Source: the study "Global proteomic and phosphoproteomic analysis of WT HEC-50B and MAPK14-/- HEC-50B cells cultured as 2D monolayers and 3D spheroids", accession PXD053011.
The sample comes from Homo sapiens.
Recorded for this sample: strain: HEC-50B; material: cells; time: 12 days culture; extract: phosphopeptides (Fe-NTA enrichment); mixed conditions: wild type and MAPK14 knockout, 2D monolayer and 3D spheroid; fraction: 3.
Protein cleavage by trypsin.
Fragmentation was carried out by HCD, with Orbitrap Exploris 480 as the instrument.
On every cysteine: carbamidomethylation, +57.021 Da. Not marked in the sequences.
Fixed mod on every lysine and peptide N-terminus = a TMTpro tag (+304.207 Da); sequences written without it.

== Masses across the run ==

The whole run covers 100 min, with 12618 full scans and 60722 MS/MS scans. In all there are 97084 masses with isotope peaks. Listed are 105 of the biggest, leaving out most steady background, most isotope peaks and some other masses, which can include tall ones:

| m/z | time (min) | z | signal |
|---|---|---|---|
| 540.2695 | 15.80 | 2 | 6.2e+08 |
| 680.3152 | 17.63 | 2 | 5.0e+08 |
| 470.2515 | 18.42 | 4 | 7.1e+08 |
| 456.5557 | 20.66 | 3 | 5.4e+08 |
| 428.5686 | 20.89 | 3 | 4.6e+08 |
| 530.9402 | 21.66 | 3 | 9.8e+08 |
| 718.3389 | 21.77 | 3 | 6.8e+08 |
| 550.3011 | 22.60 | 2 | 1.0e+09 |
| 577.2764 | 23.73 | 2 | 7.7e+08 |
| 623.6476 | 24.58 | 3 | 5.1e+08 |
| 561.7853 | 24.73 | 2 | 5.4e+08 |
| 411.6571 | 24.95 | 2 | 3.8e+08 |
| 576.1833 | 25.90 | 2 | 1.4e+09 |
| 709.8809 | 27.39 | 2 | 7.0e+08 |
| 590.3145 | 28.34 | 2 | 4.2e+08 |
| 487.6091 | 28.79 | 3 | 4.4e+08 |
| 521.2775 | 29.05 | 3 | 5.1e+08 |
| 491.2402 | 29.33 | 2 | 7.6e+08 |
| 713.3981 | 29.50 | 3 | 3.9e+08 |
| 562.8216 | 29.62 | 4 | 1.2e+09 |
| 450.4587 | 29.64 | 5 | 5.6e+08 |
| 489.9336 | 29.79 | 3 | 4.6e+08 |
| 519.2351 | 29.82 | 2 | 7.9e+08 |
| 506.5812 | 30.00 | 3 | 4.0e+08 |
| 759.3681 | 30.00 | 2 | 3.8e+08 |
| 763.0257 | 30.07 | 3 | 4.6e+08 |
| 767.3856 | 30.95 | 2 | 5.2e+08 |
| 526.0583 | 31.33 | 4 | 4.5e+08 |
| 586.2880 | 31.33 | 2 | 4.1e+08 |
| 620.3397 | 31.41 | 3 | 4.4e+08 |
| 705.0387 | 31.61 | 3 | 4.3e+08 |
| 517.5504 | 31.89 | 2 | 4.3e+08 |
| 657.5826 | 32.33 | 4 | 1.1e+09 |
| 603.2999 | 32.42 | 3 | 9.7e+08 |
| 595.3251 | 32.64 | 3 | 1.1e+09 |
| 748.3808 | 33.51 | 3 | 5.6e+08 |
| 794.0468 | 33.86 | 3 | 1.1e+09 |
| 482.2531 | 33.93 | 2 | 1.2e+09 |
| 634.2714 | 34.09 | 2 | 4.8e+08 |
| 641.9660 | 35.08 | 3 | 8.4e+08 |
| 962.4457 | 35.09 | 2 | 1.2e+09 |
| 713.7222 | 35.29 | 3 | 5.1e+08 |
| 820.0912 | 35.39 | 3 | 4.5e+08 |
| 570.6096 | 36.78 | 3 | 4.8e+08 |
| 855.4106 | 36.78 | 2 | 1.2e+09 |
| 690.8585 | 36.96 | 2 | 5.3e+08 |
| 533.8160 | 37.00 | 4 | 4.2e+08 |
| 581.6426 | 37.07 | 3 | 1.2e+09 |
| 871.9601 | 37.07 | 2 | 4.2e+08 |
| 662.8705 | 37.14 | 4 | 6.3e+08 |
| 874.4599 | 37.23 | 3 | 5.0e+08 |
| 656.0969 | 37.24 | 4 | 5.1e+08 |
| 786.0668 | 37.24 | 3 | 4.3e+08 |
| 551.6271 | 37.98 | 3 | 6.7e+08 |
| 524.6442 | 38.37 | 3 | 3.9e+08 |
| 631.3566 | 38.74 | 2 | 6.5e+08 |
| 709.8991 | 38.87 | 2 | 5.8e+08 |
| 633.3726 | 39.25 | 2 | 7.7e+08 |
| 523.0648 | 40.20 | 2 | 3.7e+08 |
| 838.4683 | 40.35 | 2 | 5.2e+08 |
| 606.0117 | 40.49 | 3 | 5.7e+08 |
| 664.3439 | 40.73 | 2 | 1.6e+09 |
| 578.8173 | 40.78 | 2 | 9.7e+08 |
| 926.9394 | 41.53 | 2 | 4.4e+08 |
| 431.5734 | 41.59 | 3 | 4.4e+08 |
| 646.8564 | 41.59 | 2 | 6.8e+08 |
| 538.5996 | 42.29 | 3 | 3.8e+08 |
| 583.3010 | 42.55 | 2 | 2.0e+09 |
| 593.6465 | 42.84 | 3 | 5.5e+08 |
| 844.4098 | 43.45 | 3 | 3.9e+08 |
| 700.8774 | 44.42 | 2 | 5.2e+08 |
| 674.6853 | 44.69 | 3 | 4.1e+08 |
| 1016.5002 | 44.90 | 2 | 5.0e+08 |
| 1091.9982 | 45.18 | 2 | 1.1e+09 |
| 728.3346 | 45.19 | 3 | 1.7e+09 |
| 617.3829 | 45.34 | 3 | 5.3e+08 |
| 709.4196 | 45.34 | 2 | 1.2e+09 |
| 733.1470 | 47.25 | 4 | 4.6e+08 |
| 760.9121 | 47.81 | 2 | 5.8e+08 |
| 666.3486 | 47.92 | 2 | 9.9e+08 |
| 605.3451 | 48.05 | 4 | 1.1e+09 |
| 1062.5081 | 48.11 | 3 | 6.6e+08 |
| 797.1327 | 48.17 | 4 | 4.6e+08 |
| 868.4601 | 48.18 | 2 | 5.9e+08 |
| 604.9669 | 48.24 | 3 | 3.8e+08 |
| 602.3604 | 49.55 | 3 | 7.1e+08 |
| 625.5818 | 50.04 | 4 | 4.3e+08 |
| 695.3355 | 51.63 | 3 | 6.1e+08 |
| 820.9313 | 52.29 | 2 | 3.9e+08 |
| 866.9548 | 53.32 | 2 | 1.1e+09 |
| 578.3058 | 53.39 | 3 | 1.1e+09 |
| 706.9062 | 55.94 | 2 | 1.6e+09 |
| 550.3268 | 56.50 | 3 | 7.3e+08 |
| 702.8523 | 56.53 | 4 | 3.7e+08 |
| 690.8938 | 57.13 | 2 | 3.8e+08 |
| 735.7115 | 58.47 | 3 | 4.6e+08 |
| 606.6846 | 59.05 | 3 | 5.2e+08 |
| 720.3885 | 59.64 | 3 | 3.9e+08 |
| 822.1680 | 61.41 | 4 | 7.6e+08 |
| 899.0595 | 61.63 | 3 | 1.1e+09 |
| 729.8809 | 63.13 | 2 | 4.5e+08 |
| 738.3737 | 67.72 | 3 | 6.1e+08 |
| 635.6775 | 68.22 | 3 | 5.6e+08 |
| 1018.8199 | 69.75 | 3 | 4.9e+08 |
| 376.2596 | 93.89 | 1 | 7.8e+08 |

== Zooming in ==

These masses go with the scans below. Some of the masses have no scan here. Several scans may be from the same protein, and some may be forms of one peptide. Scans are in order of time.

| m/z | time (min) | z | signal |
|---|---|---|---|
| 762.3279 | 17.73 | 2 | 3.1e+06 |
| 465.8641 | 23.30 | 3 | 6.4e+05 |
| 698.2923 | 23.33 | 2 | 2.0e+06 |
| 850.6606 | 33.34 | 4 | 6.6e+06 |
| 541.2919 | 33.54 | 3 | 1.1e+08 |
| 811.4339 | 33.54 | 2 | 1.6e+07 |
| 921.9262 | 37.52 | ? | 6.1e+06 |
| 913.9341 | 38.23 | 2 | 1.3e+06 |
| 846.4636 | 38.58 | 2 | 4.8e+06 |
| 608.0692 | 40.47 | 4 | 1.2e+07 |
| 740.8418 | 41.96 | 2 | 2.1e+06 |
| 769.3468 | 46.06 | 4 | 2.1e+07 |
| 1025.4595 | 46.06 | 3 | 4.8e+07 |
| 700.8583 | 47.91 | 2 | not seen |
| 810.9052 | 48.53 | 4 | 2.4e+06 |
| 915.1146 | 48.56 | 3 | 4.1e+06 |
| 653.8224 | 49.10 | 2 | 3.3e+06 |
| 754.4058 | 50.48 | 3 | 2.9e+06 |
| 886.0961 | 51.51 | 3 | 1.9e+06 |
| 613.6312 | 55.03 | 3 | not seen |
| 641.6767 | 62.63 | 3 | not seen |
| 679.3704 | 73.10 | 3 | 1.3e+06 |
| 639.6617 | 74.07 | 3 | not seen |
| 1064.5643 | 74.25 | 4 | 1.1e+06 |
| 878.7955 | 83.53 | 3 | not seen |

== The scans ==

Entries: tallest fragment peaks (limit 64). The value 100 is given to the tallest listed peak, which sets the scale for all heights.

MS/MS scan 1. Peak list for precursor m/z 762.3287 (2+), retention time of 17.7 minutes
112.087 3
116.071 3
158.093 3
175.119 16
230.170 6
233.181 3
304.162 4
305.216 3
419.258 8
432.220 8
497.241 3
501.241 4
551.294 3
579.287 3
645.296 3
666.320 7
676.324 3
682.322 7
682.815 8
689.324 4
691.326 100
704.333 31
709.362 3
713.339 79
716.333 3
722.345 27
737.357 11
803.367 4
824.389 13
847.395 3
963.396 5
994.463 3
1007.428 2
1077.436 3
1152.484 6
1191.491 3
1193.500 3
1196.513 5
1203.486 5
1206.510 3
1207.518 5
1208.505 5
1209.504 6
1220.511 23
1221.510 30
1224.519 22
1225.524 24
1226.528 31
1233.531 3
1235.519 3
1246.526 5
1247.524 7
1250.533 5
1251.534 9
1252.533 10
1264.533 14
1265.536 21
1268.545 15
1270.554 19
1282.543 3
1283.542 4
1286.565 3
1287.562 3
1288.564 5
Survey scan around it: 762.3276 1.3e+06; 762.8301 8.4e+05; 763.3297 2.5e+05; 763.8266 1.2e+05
Ions assigned: 175.12 y1 | 304.16 y2 | 432.22 y3 | 419.26 b1 | 579.29 b2 | 666.32 b3 | 737.36 b4 | 824.39 b5 | 158.09 y1-NH3 | 501.24 y4-H3PO4 | 689.32 y6-H3PO4 | 847.40 y8-H3PO4 | 1007.43 y9-H3PO4 | 994.46 b7-H3PO4 | 551.29 a2 | 709.36 a4 | 713.34 precursor-H3PO4(2+) | 112.09 imm. R-NH3 | 305.22 tag ion
Putative peptide: NCSASTS(ph)QER
ID confidence: 95%
From: Isoform 3 of ADP-ribosylation factor-like protein 6-interacting protein 4 (ARL6IP4, Q66PJ3-3) (or a close relative)

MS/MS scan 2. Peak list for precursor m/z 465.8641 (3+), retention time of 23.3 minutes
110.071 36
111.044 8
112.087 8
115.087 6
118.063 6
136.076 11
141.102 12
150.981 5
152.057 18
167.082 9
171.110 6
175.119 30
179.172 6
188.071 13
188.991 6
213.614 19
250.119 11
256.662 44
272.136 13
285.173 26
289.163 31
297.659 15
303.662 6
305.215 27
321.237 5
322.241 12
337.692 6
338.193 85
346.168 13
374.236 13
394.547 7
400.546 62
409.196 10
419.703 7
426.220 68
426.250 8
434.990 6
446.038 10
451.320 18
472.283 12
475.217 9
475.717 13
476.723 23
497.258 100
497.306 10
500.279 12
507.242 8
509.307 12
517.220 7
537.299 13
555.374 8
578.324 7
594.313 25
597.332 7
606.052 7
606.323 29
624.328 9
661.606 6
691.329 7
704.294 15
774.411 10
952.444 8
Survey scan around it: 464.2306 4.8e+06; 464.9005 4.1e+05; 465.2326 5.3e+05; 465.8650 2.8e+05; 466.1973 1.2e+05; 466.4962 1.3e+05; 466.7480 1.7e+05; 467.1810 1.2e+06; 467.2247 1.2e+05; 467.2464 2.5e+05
Ions assigned: 175.12 y1 | 289.16 y2 | 426.22 y3 | 213.61 y3(2+) | 497.26 y4 | 594.31 y5 | 297.66 y5(2+) | 272.14 y2-NH3 | 409.20 y3-NH3 | 537.30 b2-H3PO4 | 704.29 b3-H3PO4 | 110.07 imm. H | 112.09 imm. R-NH3 | 136.08 imm. Y | 305.22 tag ion
Putative peptide: S(ph)YS(ph)PAHNR
ID confidence: 95%
From: Thyroid hormone receptor-associated protein 3 (THRAP3, Q9Y2W1)

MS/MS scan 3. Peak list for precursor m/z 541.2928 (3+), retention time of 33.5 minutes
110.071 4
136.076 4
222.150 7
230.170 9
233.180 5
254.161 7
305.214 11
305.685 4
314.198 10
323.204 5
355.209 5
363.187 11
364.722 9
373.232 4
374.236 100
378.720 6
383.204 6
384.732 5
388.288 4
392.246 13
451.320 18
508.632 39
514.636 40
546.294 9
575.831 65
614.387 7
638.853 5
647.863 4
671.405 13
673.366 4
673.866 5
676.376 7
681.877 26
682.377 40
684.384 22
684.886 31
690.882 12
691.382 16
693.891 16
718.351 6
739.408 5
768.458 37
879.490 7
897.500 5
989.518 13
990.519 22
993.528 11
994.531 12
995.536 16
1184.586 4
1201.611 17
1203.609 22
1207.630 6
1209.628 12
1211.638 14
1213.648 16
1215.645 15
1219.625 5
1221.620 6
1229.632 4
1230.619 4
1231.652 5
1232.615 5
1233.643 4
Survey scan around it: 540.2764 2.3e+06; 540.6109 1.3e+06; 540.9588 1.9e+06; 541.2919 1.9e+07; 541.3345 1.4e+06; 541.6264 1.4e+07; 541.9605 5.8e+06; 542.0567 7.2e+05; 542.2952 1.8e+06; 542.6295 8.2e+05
Ions assigned: 451.32 y1 | 614.39 y2 | 671.41 y3 | 768.46 y4 | 384.73 y4(2+) | 897.50 y5 | 575.83 y7(2+) | 363.19 b3(2+) | 879.49 y5-H2O | 314.20 b3-H3PO4(2+) | 378.72 b4-H3PO4(2+) | 508.63 precursor-H3PO4(3+) | 383.20 internal-PRE | 136.08 imm. Y | 305.21 tag ion
Putative peptide: S(ph)PREPGYK
ID confidence: 99%
From: Thyroid hormone receptor-associated protein 3 (THRAP3, Q9Y2W1)

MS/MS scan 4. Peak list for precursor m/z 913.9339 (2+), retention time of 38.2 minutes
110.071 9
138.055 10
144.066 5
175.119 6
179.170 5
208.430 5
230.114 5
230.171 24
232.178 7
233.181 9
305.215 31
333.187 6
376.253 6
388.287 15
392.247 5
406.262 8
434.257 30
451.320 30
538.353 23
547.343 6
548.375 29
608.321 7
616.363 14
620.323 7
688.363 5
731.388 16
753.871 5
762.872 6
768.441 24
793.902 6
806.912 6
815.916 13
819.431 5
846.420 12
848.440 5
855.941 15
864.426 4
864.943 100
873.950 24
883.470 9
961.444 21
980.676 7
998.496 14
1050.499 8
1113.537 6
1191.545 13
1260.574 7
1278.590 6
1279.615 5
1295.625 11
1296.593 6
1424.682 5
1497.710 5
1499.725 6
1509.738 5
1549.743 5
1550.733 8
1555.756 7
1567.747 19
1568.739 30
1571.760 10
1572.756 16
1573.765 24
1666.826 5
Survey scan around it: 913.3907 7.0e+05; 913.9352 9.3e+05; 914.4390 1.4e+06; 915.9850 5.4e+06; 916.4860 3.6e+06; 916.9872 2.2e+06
Ions assigned: 451.32 y1 | 538.35 y2 | 768.44 y4 | 883.47 y5 | 998.50 y6 | 434.26 b1 | 547.34 b2 | 1295.63 y9-H3PO4 | 616.36 b3-H3PO4 | 731.39 b4-H3PO4 | 846.42 b5-H3PO4 | 961.44 b6-H3PO4 | 1191.55 b8-H3PO4 | 406.26 a1 | 864.94 precursor-H3PO4(2+) | 305.22 tag ion
Putative peptide: ELS(ph)DDDTESK
ID confidence: 99%
From: Myosin-10 (MYH10, P35580)

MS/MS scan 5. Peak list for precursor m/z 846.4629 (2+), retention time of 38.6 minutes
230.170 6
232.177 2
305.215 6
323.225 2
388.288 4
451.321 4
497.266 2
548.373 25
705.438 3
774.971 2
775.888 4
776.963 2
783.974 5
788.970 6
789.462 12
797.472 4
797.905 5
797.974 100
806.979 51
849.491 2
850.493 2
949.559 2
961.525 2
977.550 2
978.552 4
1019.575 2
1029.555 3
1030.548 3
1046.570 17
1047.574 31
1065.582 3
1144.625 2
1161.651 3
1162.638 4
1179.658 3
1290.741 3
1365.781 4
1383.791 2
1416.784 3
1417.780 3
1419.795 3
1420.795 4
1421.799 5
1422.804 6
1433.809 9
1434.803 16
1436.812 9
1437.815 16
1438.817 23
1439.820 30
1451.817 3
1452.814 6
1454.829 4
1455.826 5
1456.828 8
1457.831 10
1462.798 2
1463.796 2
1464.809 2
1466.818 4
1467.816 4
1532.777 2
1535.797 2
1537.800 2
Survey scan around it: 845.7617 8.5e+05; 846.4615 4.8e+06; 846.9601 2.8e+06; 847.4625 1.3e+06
Ions assigned: 451.32 y1 | 548.37 y2 | 705.44 b3 | 849.49 b5 | 977.55 b6 | 1046.57 b7-H3PO4 | 949.56 a6 | 797.47 precursor-H3PO4(2+) | 305.22 tag ion | 850.49 b5 M+1
Putative peptide: PFRGSQS(ph)PK
ID confidence: 80%
Also possible: something unlisted [20%]
From: Thyroid hormone receptor-associated protein 3 (THRAP3, Q9Y2W1), if the peptide is right

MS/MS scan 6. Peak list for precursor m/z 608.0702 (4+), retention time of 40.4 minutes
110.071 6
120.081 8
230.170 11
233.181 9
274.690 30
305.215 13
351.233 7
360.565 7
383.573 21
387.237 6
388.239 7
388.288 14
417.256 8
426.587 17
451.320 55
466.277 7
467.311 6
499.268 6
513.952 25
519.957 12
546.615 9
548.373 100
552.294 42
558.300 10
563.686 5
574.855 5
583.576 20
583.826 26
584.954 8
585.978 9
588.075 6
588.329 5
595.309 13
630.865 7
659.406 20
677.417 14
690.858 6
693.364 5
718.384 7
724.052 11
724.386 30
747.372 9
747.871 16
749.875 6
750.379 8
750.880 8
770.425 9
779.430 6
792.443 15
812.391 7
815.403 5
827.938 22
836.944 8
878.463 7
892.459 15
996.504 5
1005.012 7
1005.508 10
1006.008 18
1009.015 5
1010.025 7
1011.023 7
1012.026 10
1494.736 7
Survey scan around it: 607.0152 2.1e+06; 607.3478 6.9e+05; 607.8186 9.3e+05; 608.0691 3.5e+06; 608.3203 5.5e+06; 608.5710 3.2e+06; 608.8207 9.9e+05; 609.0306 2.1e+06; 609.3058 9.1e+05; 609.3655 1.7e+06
Ions assigned: 451.32 y1 | 548.37 y2 | 274.69 y2(2+) | 677.42 y3 | 792.44 y4 | 360.57 b4(3+) | 546.62 b8(3+) | 584.95 b9(3+) | 659.41 y3-H2O | 467.31 b3-NH3(2+) | 574.86 b5-H3PO4(2+) | 770.43 b8-H3PO4(2+) | 827.94 b9-H3PO4(2+) | 892.46 b10-H3PO4(2+) | 583.58 precursor-H3PO4(4+) | 120.08 imm. F | 305.22 tag ion | 583.83 precursor-H3PO4(4+) M+1
Putative peptide: GRKES(ph)EFDDEPK
ID confidence: 99%
From: Thyroid hormone receptor-associated protein 3 (THRAP3, Q9Y2W1)

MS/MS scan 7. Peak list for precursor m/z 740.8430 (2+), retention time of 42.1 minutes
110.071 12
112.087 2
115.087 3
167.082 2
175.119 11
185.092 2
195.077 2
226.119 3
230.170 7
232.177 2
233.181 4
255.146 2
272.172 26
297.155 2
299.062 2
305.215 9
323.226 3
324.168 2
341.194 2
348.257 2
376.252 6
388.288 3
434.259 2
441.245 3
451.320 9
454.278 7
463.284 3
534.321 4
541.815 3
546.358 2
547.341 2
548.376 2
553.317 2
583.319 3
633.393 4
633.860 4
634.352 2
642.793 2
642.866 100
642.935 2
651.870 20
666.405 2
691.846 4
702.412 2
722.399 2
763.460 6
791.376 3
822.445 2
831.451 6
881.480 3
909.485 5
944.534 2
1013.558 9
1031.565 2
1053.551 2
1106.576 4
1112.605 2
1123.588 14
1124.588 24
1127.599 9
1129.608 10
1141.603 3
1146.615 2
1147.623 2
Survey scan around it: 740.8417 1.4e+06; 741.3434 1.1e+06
Ions assigned: 175.12 y1 | 272.17 y2 | 376.25 b1 | 463.28 b2 | 534.32 b3 | 633.39 b4 | 255.15 y2-NH3 | 341.19 y3-H3PO4 | 454.28 y4-H3PO4 | 583.32 y5-H3PO4 | 702.41 b5-H3PO4 | 831.45 b6-H3PO4 | 944.53 b7-H3PO4 | 348.26 a1 | 112.09 imm. R-NH3 | 305.22 tag ion
Putative peptide: ASAVS(ph)ELS(ph)PR
ID confidence: 99%
From: Thyroid hormone receptor-associated protein 3 (THRAP3, Q9Y2W1)

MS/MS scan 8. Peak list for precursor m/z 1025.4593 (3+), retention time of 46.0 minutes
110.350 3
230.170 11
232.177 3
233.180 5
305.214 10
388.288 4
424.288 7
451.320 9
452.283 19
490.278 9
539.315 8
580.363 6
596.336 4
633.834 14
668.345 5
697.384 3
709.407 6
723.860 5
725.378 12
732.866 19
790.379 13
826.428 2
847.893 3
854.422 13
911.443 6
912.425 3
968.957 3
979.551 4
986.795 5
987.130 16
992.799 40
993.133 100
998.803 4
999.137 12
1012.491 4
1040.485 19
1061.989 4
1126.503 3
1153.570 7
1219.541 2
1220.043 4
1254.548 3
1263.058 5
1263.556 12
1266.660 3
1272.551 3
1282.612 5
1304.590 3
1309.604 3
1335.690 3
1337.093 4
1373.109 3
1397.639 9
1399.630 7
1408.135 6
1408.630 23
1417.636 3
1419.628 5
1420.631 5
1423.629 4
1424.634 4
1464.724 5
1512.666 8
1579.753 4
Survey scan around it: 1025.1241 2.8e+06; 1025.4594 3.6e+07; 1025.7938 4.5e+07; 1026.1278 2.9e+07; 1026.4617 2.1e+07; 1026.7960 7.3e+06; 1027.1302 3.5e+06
Ions assigned: 451.32 y1 | 580.36 y2 | 709.41 y3 | 979.55 y5 | 490.28 y5(2+) | 1266.66 y8 | 633.83 y8(2+) | 452.28 b1 | 539.32 b2 | 596.34 b3 | 725.38 b4 | 854.42 b5 | 911.44 b6 | 1040.49 b7 | 1153.57 b8 | 1282.61 b9 | 1397.64 b10 | 1512.67 b11 | 1335.69 y9-H3PO4 | 668.35 y9-H3PO4(2+) | 1464.72 y10-H3PO4 | 732.87 y10-H3PO4(2+) | 1579.75 y11-H3PO4 | 790.38 y11-H3PO4(2+) | 847.89 y12-H3PO4(2+) | 968.96 y14-H3PO4(2+) | 1061.99 y16-H3PO4(2+) | 1126.50 y17-H3PO4(2+) | 1219.54 y19-H3PO4(2+) | 1263.06 y20-H3PO4(2+) | 424.29 a1 | 697.38 a4 | 826.43 a5 | 1012.49 a7 | 992.80 precursor-H3PO4(3+) | 305.21 tag ion | 993.13 precursor-H3PO4(3+) M+1 | 1220.04 y19-H3PO4(2+) M+1 | 1263.56 y20-H3PO4(2+) M+1
Putative peptide: FSGEEGEIEDDES(ph)GTENREEK
ID confidence: 99%
From: Thyroid hormone receptor-associated protein 3 (THRAP3, Q9Y2W1)

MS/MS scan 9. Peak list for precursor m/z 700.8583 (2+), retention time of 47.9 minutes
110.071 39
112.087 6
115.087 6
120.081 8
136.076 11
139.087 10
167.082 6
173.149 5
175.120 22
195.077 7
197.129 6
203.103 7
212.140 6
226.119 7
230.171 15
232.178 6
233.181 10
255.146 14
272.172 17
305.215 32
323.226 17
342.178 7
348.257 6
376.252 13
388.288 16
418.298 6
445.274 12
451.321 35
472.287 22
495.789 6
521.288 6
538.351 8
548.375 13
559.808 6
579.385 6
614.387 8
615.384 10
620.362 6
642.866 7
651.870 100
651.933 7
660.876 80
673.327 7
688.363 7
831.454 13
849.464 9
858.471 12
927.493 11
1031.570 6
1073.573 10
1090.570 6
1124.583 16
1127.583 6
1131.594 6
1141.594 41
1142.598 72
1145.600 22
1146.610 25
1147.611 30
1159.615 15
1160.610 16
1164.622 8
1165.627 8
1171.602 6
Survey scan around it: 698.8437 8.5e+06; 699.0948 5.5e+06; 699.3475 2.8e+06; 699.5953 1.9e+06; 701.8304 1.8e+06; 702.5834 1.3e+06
Compared with scan 7, the neutral mass is about 79.97 Da lighter. Shared peaks include scan 7's b1, y1 and y2.
Ions assigned: 175.12 y1 | 272.17 y2 | 472.29 y4 | 688.36 y6 | 858.47 y8 | 376.25 b1 | 255.15 y2-NH3 | 342.18 y3-NH3 | 927.49 y9-H3PO4 | 445.27 b2-H3PO4 | 615.38 b4-H3PO4 | 831.45 b6-H3PO4 | 1031.57 b8-H3PO4 | 348.26 a1 | 651.87 precursor-H3PO4(2+) | 112.09 imm. R-NH3 | 305.22 tag ion
Putative peptide: AS(ph)AVSELSPR
ID confidence: 99%
From: Thyroid hormone receptor-associated protein 3 (THRAP3, Q9Y2W1)

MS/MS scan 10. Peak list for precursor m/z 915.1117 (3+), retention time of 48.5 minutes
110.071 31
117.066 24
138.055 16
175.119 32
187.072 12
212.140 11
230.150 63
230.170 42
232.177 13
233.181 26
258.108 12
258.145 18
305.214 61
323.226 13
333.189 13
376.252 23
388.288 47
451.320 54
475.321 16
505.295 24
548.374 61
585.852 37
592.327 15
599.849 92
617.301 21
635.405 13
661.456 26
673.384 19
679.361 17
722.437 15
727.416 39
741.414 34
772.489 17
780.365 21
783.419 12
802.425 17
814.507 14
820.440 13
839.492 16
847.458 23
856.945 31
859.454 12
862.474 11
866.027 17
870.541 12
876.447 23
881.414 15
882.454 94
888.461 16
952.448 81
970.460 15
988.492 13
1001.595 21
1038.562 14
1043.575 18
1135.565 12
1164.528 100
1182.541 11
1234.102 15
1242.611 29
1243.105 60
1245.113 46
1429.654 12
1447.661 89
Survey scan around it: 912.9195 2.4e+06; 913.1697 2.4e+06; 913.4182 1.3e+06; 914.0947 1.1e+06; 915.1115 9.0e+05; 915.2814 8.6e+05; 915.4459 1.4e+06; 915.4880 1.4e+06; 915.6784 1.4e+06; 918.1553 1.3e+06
Ions assigned: 175.12 y1 | 333.19 y3 | 376.25 b1 | 592.33 b3 | 679.36 b4 | 599.85 b6(2+) | 741.41 b8(2+) | 847.46 b10(2+) | 617.30 y7-H3PO4 | 780.37 y8-H3PO4 | 881.41 y9-H3PO4 | 952.45 y10-H3PO4 | 1164.53 y12-H3PO4 | 1447.66 y14-H3PO4 | 1135.57 y19-H3PO4(2+) | 882.45 precursor-H3PO4(3+) | 305.21 tag ion
Putative peptide: ASESSKPWPDATYGTGS(ph)ASR
ID confidence: 70%
Also possible: ASESSKPWPDATYGT(ph)GSASR [20%]
Localization is not certain.
From: Thyroid hormone receptor-associated protein 3 (THRAP3, Q9Y2W1)

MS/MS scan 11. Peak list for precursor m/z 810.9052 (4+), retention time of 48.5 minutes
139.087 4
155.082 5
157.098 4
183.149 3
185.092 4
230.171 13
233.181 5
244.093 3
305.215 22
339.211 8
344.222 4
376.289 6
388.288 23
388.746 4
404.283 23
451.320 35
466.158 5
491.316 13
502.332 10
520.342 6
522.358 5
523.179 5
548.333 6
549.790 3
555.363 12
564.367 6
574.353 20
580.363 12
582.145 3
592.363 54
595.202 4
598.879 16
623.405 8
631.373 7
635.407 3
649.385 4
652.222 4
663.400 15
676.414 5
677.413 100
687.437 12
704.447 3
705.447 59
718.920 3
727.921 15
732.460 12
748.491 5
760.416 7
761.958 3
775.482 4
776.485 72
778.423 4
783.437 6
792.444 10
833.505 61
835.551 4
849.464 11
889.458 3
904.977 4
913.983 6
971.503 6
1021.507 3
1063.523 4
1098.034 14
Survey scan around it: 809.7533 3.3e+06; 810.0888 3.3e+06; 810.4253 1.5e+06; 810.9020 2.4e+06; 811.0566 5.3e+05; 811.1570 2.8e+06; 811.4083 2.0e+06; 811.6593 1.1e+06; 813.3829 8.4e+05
Ions assigned: 451.32 y1 | 580.36 y2 | 677.41 y3 | 339.21 y3(2+) | 555.36 y4(2+) | 598.88 y5(2+) | 663.40 y6(2+) | 727.92 y7(2+) | 792.44 y8(2+) | 849.46 y9(2+) | 913.98 y10(2+) | 971.50 y11(2+) | 404.28 b1 | 491.32 b2 | 592.36 b3 | 705.45 b4 | 776.49 b5 | 833.51 b6 | 718.92 y7-H2O(2+) | 783.44 y8-H2O(2+) | 904.98 y10-H2O(2+) | 1063.52 y13-H3PO4(2+) | 574.35 b3-H2O | 687.44 b4-H2O | 376.29 a1 | 564.37 a3 | 748.49 a5 | 155.08 internal-GP | 157.10 internal-PS-CO | 185.09 internal-PS | 244.09 internal-EN | 502.33 internal-SK-H2O | 520.34 internal-SK | 582.15 internal-PSS(ph)DD | 631.37 internal-ESK-H2O | 649.39 internal-ESK | 778.42 internal-EESK | 305.22 tag ion
Putative peptide: VSTLAGPSS(ph)DDENEEESKPEK
ID confidence: 75%
Also possible: VSTLAGPS(ph)SDDENEEESKPEK [25%]
Localization is not certain.
From: E3 ubiquitin-protein ligase HECTD1 (HECTD1, Q9ULT8)

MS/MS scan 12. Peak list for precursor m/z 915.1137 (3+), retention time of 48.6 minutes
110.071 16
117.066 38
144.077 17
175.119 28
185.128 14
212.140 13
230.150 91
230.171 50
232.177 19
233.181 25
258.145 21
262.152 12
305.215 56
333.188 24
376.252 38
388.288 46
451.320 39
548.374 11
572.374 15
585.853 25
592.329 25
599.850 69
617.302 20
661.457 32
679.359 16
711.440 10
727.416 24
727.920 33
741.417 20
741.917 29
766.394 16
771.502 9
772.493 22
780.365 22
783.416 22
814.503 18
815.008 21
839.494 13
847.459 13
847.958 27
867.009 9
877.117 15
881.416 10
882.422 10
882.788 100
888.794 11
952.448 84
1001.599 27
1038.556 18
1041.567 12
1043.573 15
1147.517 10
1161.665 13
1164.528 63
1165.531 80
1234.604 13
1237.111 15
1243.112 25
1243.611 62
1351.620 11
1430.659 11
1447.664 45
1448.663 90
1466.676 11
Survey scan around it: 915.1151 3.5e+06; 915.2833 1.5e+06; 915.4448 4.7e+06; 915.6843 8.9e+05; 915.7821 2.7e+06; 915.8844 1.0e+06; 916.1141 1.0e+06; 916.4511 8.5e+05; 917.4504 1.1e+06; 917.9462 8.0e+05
Ions assigned: 175.12 y1 | 262.15 y2 | 333.19 y3 | 376.25 b1 | 592.33 b3 | 679.36 b4 | 766.39 b5 | 599.85 b6(2+) | 741.42 b8(2+) | 847.46 b10(2+) | 617.30 y7-H3PO4 | 780.37 y8-H3PO4 | 881.42 y9-H3PO4 | 952.45 y10-H3PO4 | 1164.53 y12-H3PO4 | 1447.66 y14-H3PO4 | 305.22 tag ion | 741.92 b8(2+) M+1 | 882.42 y9-H3PO4 M+1 | 1165.53 y12-H3PO4 M+1
Putative peptide: ASESSKPWPDATYGTGS(ph)ASR
ID confidence: 70%
Also possible: ASESSKPWPDATYGT(ph)GSASR [25%]
Localization is not certain.
From: Thyroid hormone receptor-associated protein 3 (THRAP3, Q9Y2W1)

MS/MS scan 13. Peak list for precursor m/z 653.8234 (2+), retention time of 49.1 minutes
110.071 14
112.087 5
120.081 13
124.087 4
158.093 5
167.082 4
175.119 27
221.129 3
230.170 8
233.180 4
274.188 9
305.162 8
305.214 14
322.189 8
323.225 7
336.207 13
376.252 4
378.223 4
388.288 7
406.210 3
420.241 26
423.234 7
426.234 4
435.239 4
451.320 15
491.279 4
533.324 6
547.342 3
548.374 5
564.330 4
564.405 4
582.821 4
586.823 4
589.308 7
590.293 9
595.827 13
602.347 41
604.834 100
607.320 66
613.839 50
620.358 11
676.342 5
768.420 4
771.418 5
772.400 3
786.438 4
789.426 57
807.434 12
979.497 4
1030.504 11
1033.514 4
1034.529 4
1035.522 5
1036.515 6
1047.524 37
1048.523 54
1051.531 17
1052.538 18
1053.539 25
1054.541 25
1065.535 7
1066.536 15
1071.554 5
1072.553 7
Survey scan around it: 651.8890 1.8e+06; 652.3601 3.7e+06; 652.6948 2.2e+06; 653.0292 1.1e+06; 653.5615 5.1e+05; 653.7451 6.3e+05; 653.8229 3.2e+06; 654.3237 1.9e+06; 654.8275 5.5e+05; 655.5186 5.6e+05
Ions assigned: 175.12 y1 | 322.19 y2 | 423.23 y3 | 607.32 y5 | 420.24 b1 | 533.32 b2 | 158.09 y1-NH3 | 305.16 y2-NH3 | 406.21 y3-NH3 | 589.31 y5-H2O | 590.29 y5-NH3 | 676.34 y6-H3PO4 | 789.43 y7-H3PO4 | 602.35 b3-H3PO4 | 786.44 b5-H3PO4 | 604.83 precursor-H3PO4(2+) | 112.09 imm. R-NH3 | 120.08 imm. F | 305.21 tag ion
Putative peptide: DIS(ph)PSTFR
ID confidence: 99%
From: Thyroid hormone receptor-associated protein 3 (THRAP3, Q9Y2W1)

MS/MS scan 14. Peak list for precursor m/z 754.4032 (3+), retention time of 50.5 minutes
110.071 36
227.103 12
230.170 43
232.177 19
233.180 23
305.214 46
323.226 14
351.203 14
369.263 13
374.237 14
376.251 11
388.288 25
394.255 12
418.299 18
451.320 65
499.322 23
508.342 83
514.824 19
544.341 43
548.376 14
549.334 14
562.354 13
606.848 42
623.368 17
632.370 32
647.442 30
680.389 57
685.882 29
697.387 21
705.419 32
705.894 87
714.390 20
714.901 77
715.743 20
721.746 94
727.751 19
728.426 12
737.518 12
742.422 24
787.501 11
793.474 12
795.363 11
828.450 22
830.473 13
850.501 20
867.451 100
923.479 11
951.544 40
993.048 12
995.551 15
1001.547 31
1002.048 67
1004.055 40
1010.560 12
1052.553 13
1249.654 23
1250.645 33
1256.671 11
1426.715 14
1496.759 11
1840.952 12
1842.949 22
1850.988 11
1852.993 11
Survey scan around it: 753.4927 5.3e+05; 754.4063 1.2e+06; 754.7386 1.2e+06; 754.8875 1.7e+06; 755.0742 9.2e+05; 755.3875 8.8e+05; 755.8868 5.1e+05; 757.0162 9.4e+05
Ions assigned: 451.32 y1 | 508.34 y2 | 623.37 y3 | 680.39 y4 | 793.47 y5 | 850.50 y6 | 951.54 y7 | 737.52 b1 | 369.26 b1(2+) | 514.82 b4(2+) | 1426.72 y12-H3PO4 | 549.33 b5-H3PO4(2+) | 606.85 b6-H3PO4(2+) | 685.88 b8-H3PO4(2+) | 742.42 b9-H3PO4(2+) | 828.45 b11-H3PO4(2+) | 721.75 precursor-H3PO4(3+) | 305.21 tag ion
Putative peptide: KGSFS(ph)DTGLGDGK
ID confidence: 95%
From: Thyroid hormone receptor-associated protein 3 (THRAP3, Q9Y2W1)

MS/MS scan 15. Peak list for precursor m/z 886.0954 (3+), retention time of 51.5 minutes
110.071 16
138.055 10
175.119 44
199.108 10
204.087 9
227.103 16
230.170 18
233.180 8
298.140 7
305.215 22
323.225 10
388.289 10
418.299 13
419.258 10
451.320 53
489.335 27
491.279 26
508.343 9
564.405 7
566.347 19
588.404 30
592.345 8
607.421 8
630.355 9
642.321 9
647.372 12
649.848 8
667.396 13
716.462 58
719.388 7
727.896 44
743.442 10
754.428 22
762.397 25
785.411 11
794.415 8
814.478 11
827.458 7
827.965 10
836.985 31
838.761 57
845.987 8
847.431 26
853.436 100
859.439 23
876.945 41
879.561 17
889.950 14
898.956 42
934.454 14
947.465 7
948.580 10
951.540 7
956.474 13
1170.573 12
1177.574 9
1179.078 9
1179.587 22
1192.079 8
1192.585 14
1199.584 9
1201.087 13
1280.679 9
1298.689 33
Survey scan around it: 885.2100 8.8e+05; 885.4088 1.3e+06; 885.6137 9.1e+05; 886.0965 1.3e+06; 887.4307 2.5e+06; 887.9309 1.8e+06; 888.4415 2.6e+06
Ions assigned: 175.12 y1 | 630.36 y6 | 743.44 y7 | 814.48 y8 | 951.54 y9 | 1298.69 y12 | 649.85 y12(2+) | 727.90 y13(2+) | 785.41 y14(2+) | 419.26 b1 | 647.37 b3 | 762.40 b4 | 1280.68 y12-H2O | 719.39 y13-NH3(2+) | 898.96 y17-H3PO4(2+) | 956.47 y18-H3PO4(2+) | 1192.59 b20-H3PO4(2+) | 853.44 precursor-H3PO4(3+) | 110.07 imm. H | 305.22 tag ion
Putative peptide: NIDDGTS(ph)DRPYSHALVAGIDR
ID confidence: 55%
Also possible: NIDDGT(ph)SDRPYSHALVAGIDR [45%]
Localization is not certain.
From: Large ribosomal subunit protein eL27 (RPL27, P61353)

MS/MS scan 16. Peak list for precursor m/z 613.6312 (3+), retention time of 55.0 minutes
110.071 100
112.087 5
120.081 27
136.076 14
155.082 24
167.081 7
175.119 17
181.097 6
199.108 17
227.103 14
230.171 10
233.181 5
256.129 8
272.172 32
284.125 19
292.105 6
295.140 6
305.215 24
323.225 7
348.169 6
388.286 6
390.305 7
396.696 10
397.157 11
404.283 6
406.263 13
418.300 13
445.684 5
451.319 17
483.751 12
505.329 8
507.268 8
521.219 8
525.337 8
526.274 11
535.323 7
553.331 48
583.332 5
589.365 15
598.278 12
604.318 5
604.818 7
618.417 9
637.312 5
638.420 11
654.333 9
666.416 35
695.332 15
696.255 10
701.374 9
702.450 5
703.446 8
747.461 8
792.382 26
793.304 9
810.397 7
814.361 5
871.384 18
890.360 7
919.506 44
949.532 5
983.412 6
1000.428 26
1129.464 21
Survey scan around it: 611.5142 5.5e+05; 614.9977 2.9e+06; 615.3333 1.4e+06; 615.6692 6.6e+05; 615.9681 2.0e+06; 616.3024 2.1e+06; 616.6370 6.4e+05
Ions assigned: 175.12 y1 | 272.17 y2 | 696.26 y5 | 793.30 y6 | 397.16 y6(2+) | 890.36 y7 | 445.68 y7(2+) | 406.26 b1 | 553.33 b2 | 666.42 b3 | 949.53 b6 | 598.28 y5-H3PO4 | 695.33 y6-H3PO4 | 348.17 y6-H3PO4(2+) | 792.38 y7-H3PO4 | 396.70 y7-H3PO4(2+) | 535.32 b2-H2O | 525.34 a2 | 638.42 a3 | 284.13 internal-PGE | 112.09 imm. R-NH3 | 120.08 imm. F | 305.22 tag ion
Putative peptide: TFLPGEPPPCS(ph)PR
ID confidence: 99%
From: BAH and coiled-coil domain-containing protein 1 (BAHCC1, Q9P281)

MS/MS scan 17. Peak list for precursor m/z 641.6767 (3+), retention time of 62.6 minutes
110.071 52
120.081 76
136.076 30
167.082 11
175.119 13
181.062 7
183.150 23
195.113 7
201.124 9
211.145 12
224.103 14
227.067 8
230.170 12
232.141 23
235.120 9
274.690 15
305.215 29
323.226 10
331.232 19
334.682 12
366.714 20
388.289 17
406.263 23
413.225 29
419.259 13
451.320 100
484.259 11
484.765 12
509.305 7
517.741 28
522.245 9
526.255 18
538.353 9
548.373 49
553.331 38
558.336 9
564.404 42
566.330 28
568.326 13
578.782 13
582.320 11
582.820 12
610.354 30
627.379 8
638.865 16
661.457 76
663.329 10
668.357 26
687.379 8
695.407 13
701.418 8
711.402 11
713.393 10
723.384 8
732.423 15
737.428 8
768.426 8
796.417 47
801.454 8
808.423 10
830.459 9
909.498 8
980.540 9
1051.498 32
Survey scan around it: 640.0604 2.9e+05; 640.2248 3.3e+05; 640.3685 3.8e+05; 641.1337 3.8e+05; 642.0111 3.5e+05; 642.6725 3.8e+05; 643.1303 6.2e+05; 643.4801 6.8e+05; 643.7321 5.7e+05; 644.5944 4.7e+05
Ions assigned: 451.32 y1 | 548.37 y2 | 274.69 y2(2+) | 406.26 b1 | 553.33 b2 | 668.36 b3 | 796.42 b4 | 909.50 b5 | 980.54 b6 | 732.42 y4-H3PO4 | 366.71 y4-H3PO4(2+) | 768.43 a4 | 120.08 imm. F | 305.22 tag ion
Putative peptide: TFDQLALDS(ph)PK
ID confidence: 99%
From: Large ribosomal subunit protein eL18 (RPL18, Q07020)

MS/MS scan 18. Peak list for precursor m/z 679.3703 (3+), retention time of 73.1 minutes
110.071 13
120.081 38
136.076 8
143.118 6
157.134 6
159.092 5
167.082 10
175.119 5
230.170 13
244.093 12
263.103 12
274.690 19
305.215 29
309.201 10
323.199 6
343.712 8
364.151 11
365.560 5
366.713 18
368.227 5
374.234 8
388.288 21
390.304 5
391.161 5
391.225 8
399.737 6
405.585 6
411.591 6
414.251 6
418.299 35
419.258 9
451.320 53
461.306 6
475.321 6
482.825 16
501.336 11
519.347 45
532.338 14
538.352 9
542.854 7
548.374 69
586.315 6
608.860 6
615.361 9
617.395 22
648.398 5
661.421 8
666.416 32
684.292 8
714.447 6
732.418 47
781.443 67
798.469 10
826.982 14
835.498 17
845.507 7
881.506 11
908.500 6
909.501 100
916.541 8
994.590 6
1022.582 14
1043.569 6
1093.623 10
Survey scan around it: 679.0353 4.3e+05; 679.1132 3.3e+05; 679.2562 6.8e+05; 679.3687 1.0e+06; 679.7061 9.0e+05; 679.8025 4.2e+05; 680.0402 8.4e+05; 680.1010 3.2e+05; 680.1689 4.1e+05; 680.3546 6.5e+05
Relative to scan 17, the neutral mass is about 113.08 Da heavier. The peaks in common include that scan's y1, y2 and y2(2+). Moved by the same mass: scan 17's b1 to 519.35 (b2 here), b2 to 666.42 (b3 here), b3 to 781.44 (b4 here), b4 to 909.50 (b5 here), b5 to 1022.58 (b6 here).
Ions assigned: 451.32 y1 | 548.37 y2 | 274.69 y2(2+) | 418.30 b1 | 519.35 b2 | 666.42 b3 | 781.44 b4 | 909.50 b5 | 1022.58 b6 | 1093.62 b7 | 617.40 y3-H3PO4 | 309.20 y3-H3PO4(2+) | 732.42 y4-H3PO4 | 366.71 y4-H3PO4(2+) | 845.51 y5-H3PO4 | 916.54 y6-H3PO4 | 501.34 b2-H2O | 648.40 b3-H2O | 390.30 a1 | 881.51 a5 | 994.59 a6 | 244.09 internal-DQ | 263.10 internal-FD | 364.15 internal-TFD | 391.16 internal-FDQ | 120.08 imm. F | 305.22 tag ion
Putative peptide: LTFDQLALDS(ph)PK
ID confidence: 99%
From: Large ribosomal subunit protein eL18 (RPL18, Q07020)

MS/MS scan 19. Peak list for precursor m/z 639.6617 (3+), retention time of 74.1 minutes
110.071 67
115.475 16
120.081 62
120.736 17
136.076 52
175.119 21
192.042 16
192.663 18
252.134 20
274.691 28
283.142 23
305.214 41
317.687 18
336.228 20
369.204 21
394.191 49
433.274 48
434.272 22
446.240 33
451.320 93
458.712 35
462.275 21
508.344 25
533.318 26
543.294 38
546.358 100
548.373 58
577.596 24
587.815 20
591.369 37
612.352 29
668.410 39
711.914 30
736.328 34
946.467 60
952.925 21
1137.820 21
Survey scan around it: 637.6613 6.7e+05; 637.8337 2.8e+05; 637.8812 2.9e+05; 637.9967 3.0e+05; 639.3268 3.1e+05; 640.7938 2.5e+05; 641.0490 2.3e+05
Ions assigned: -
Putative peptide: none found

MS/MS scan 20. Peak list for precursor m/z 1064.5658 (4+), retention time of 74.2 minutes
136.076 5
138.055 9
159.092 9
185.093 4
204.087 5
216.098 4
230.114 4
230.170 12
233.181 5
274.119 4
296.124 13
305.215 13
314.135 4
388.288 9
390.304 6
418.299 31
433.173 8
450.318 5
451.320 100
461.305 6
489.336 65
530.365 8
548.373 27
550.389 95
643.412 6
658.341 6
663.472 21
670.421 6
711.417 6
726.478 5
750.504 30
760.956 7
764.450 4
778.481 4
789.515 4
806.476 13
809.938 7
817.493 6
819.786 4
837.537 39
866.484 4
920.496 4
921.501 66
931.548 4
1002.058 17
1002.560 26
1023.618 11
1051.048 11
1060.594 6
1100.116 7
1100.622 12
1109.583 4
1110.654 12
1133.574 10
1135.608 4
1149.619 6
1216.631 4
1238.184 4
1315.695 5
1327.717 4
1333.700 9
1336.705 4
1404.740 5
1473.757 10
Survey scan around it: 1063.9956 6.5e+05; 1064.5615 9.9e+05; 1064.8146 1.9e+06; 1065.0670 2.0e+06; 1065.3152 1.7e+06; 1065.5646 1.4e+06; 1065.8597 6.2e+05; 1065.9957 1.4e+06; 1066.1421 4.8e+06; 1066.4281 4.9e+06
Ions assigned: 451.32 y1 | 550.39 y2 | 663.47 y3 | 750.50 y4 | 837.54 y5 | 1023.62 y6 | 1110.65 y7 | 418.30 b1 | 489.34 b2 | 643.41 b4 | 806.48 b5 | 921.50 b6 | 1133.57 b8 | 1333.70 b10 | 1404.74 b11 | 1051.05 b14(2+) | 1315.70 b10-H2O | 1473.76 b12-H3PO4 | 1002.06 b14-H3PO4(2+) | 1100.12 b16-H3PO4(2+) | 390.30 a1 | 778.48 a5 | 216.10 internal-QS | 230.11 internal-TQ | 274.12 internal-SW | 296.12 internal-PDT-H2O | 314.14 internal-PDT | 433.17 internal-PGYD | 530.37 internal-PK | 136.08 imm. Y | 159.09 imm. W | 305.22 tag ion | 1002.56 b14-H3PO4(2+) M+1 | 1100.62 b16-H3PO4(2+) M+1
Putative peptide: LAPGYDPDTVAS(ph)PKPVSSTVSGTTQSWSSLVK
ID confidence: 98%
From: E3 ubiquitin-protein ligase HECTD1 (HECTD1, Q9ULT8)

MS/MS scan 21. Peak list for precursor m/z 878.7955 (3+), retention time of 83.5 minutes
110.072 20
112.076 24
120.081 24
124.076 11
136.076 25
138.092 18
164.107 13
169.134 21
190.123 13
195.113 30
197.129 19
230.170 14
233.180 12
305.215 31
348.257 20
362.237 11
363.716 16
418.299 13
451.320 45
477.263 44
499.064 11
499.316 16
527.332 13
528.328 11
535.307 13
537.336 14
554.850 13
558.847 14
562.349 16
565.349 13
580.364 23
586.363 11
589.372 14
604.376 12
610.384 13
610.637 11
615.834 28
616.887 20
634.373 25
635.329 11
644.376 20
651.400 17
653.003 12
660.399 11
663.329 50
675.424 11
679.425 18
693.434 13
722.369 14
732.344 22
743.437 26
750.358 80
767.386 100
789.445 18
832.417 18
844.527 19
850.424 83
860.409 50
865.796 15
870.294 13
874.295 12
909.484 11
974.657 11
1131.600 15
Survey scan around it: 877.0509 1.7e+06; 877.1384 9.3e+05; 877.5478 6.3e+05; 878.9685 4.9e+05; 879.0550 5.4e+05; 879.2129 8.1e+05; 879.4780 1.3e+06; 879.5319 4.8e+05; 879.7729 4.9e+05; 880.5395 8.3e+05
Ions assigned: 451.32 y1 | 580.36 y2 | 651.40 y3 | 909.48 y5 | 418.30 b1 | 660.40 b3 | 789.45 b4 | 1131.60 b7 | 562.35 y2-H2O | 634.37 y3-NH3 | 305.22 tag ion
Putative peptide: LQNELDNVS(ph)TLLEEAEK picked at isotope +1
ID confidence: 45%
Also possible: LQNELDNVST(ph)LLEEAEK picked at isotope +1 [40%]; something unlisted [15%]
Localization is not certain.
From: Myosin-10 (MYH10, P35580)

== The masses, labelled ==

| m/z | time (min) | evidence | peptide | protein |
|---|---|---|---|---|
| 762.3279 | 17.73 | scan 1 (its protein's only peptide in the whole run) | NCSASTS(ph)QER | ARL6IP4 (or a close relative) (rests on one peptide) |
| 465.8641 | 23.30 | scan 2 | S(ph)YS(ph)PAHNR | THRAP3 |
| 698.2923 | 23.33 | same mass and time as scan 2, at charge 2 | S(ph)YS(ph)PAHNR | THRAP3 |
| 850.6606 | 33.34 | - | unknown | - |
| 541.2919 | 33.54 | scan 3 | S(ph)PREPGYK | THRAP3 |
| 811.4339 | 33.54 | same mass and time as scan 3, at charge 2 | S(ph)PREPGYK | THRAP3 |
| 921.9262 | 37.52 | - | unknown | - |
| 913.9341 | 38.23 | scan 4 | ELS(ph)DDDTESK | MYH10 |
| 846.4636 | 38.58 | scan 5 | PFRGSQS(ph)PK (uncertain) | THRAP3, if the peptide is right |
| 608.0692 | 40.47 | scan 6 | GRKES(ph)EFDDEPK | THRAP3 |
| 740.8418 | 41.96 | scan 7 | ASAVS(ph)ELS(ph)PR | THRAP3 |
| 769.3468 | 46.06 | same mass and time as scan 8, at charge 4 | FSGEEGEIEDDES(ph)GTENREEK | THRAP3 |
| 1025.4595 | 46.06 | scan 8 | FSGEEGEIEDDES(ph)GTENREEK | THRAP3 |
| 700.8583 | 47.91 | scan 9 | AS(ph)AVSELSPR | THRAP3 |
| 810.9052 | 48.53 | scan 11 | VSTLAGPSS(ph)DDENEEESKPEK (site uncertain) | HECTD1 |
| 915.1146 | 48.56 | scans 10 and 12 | ASESSKPWPDATYGTGS(ph)ASR (site uncertain) | THRAP3 |
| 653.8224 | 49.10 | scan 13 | DIS(ph)PSTFR | THRAP3 |
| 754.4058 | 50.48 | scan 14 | KGSFS(ph)DTGLGDGK | THRAP3 |
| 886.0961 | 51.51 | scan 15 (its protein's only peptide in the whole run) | NIDDGTS(ph)DRPYSHALVAGIDR (site uncertain) | RPL27 (rests on one peptide) |
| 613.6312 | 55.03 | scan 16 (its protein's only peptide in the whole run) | TFLPGEPPPCS(ph)PR | BAHCC1 (rests on one peptide) |
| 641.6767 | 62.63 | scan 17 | TFDQLALDS(ph)PK | RPL18 |
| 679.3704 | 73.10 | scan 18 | LTFDQLALDS(ph)PK | RPL18 |
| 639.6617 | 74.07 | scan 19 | unknown | - |
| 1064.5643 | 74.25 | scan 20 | LAPGYDPDTVAS(ph)PKPVSSTVSGTTQSWSSLVK | HECTD1 |
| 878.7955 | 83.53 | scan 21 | LQNELDNVS(ph)TLLEEAEK picked at isotope +1 (site uncertain) | MYH10 |

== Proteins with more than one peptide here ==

- Scans 2, 3, 6, 7, 8, 9, 10, 12, 13 and 14: 8 peptides of Thyroid hormone receptor-associated protein 3 (THRAP3, Q9Y2W1). These scans cover residues 53-60, 216-245, 375-387, 440-451, 680-687, 698-705 and 927-947 of its 955 residues. Scan 5 may belong here too.
- Scans 4 and 21: 2 peptides of Myosin-10 (MYH10, P35580). These scans cover residues 1285-1301 and 1954-1963 of its 1976 residues.
- Scans 11 and 20: 2 peptides of E3 ubiquitin-protein ligase HECTD1 (HECTD1, Q9ULT8). These scans cover residues 624-644 and 1334-1365 of its 2610 residues.
- Scans 17 and 18: 2 peptides of Large ribosomal subunit protein eL18 (RPL18, Q07020). These scans cover residues 121-132 of its 188 residues.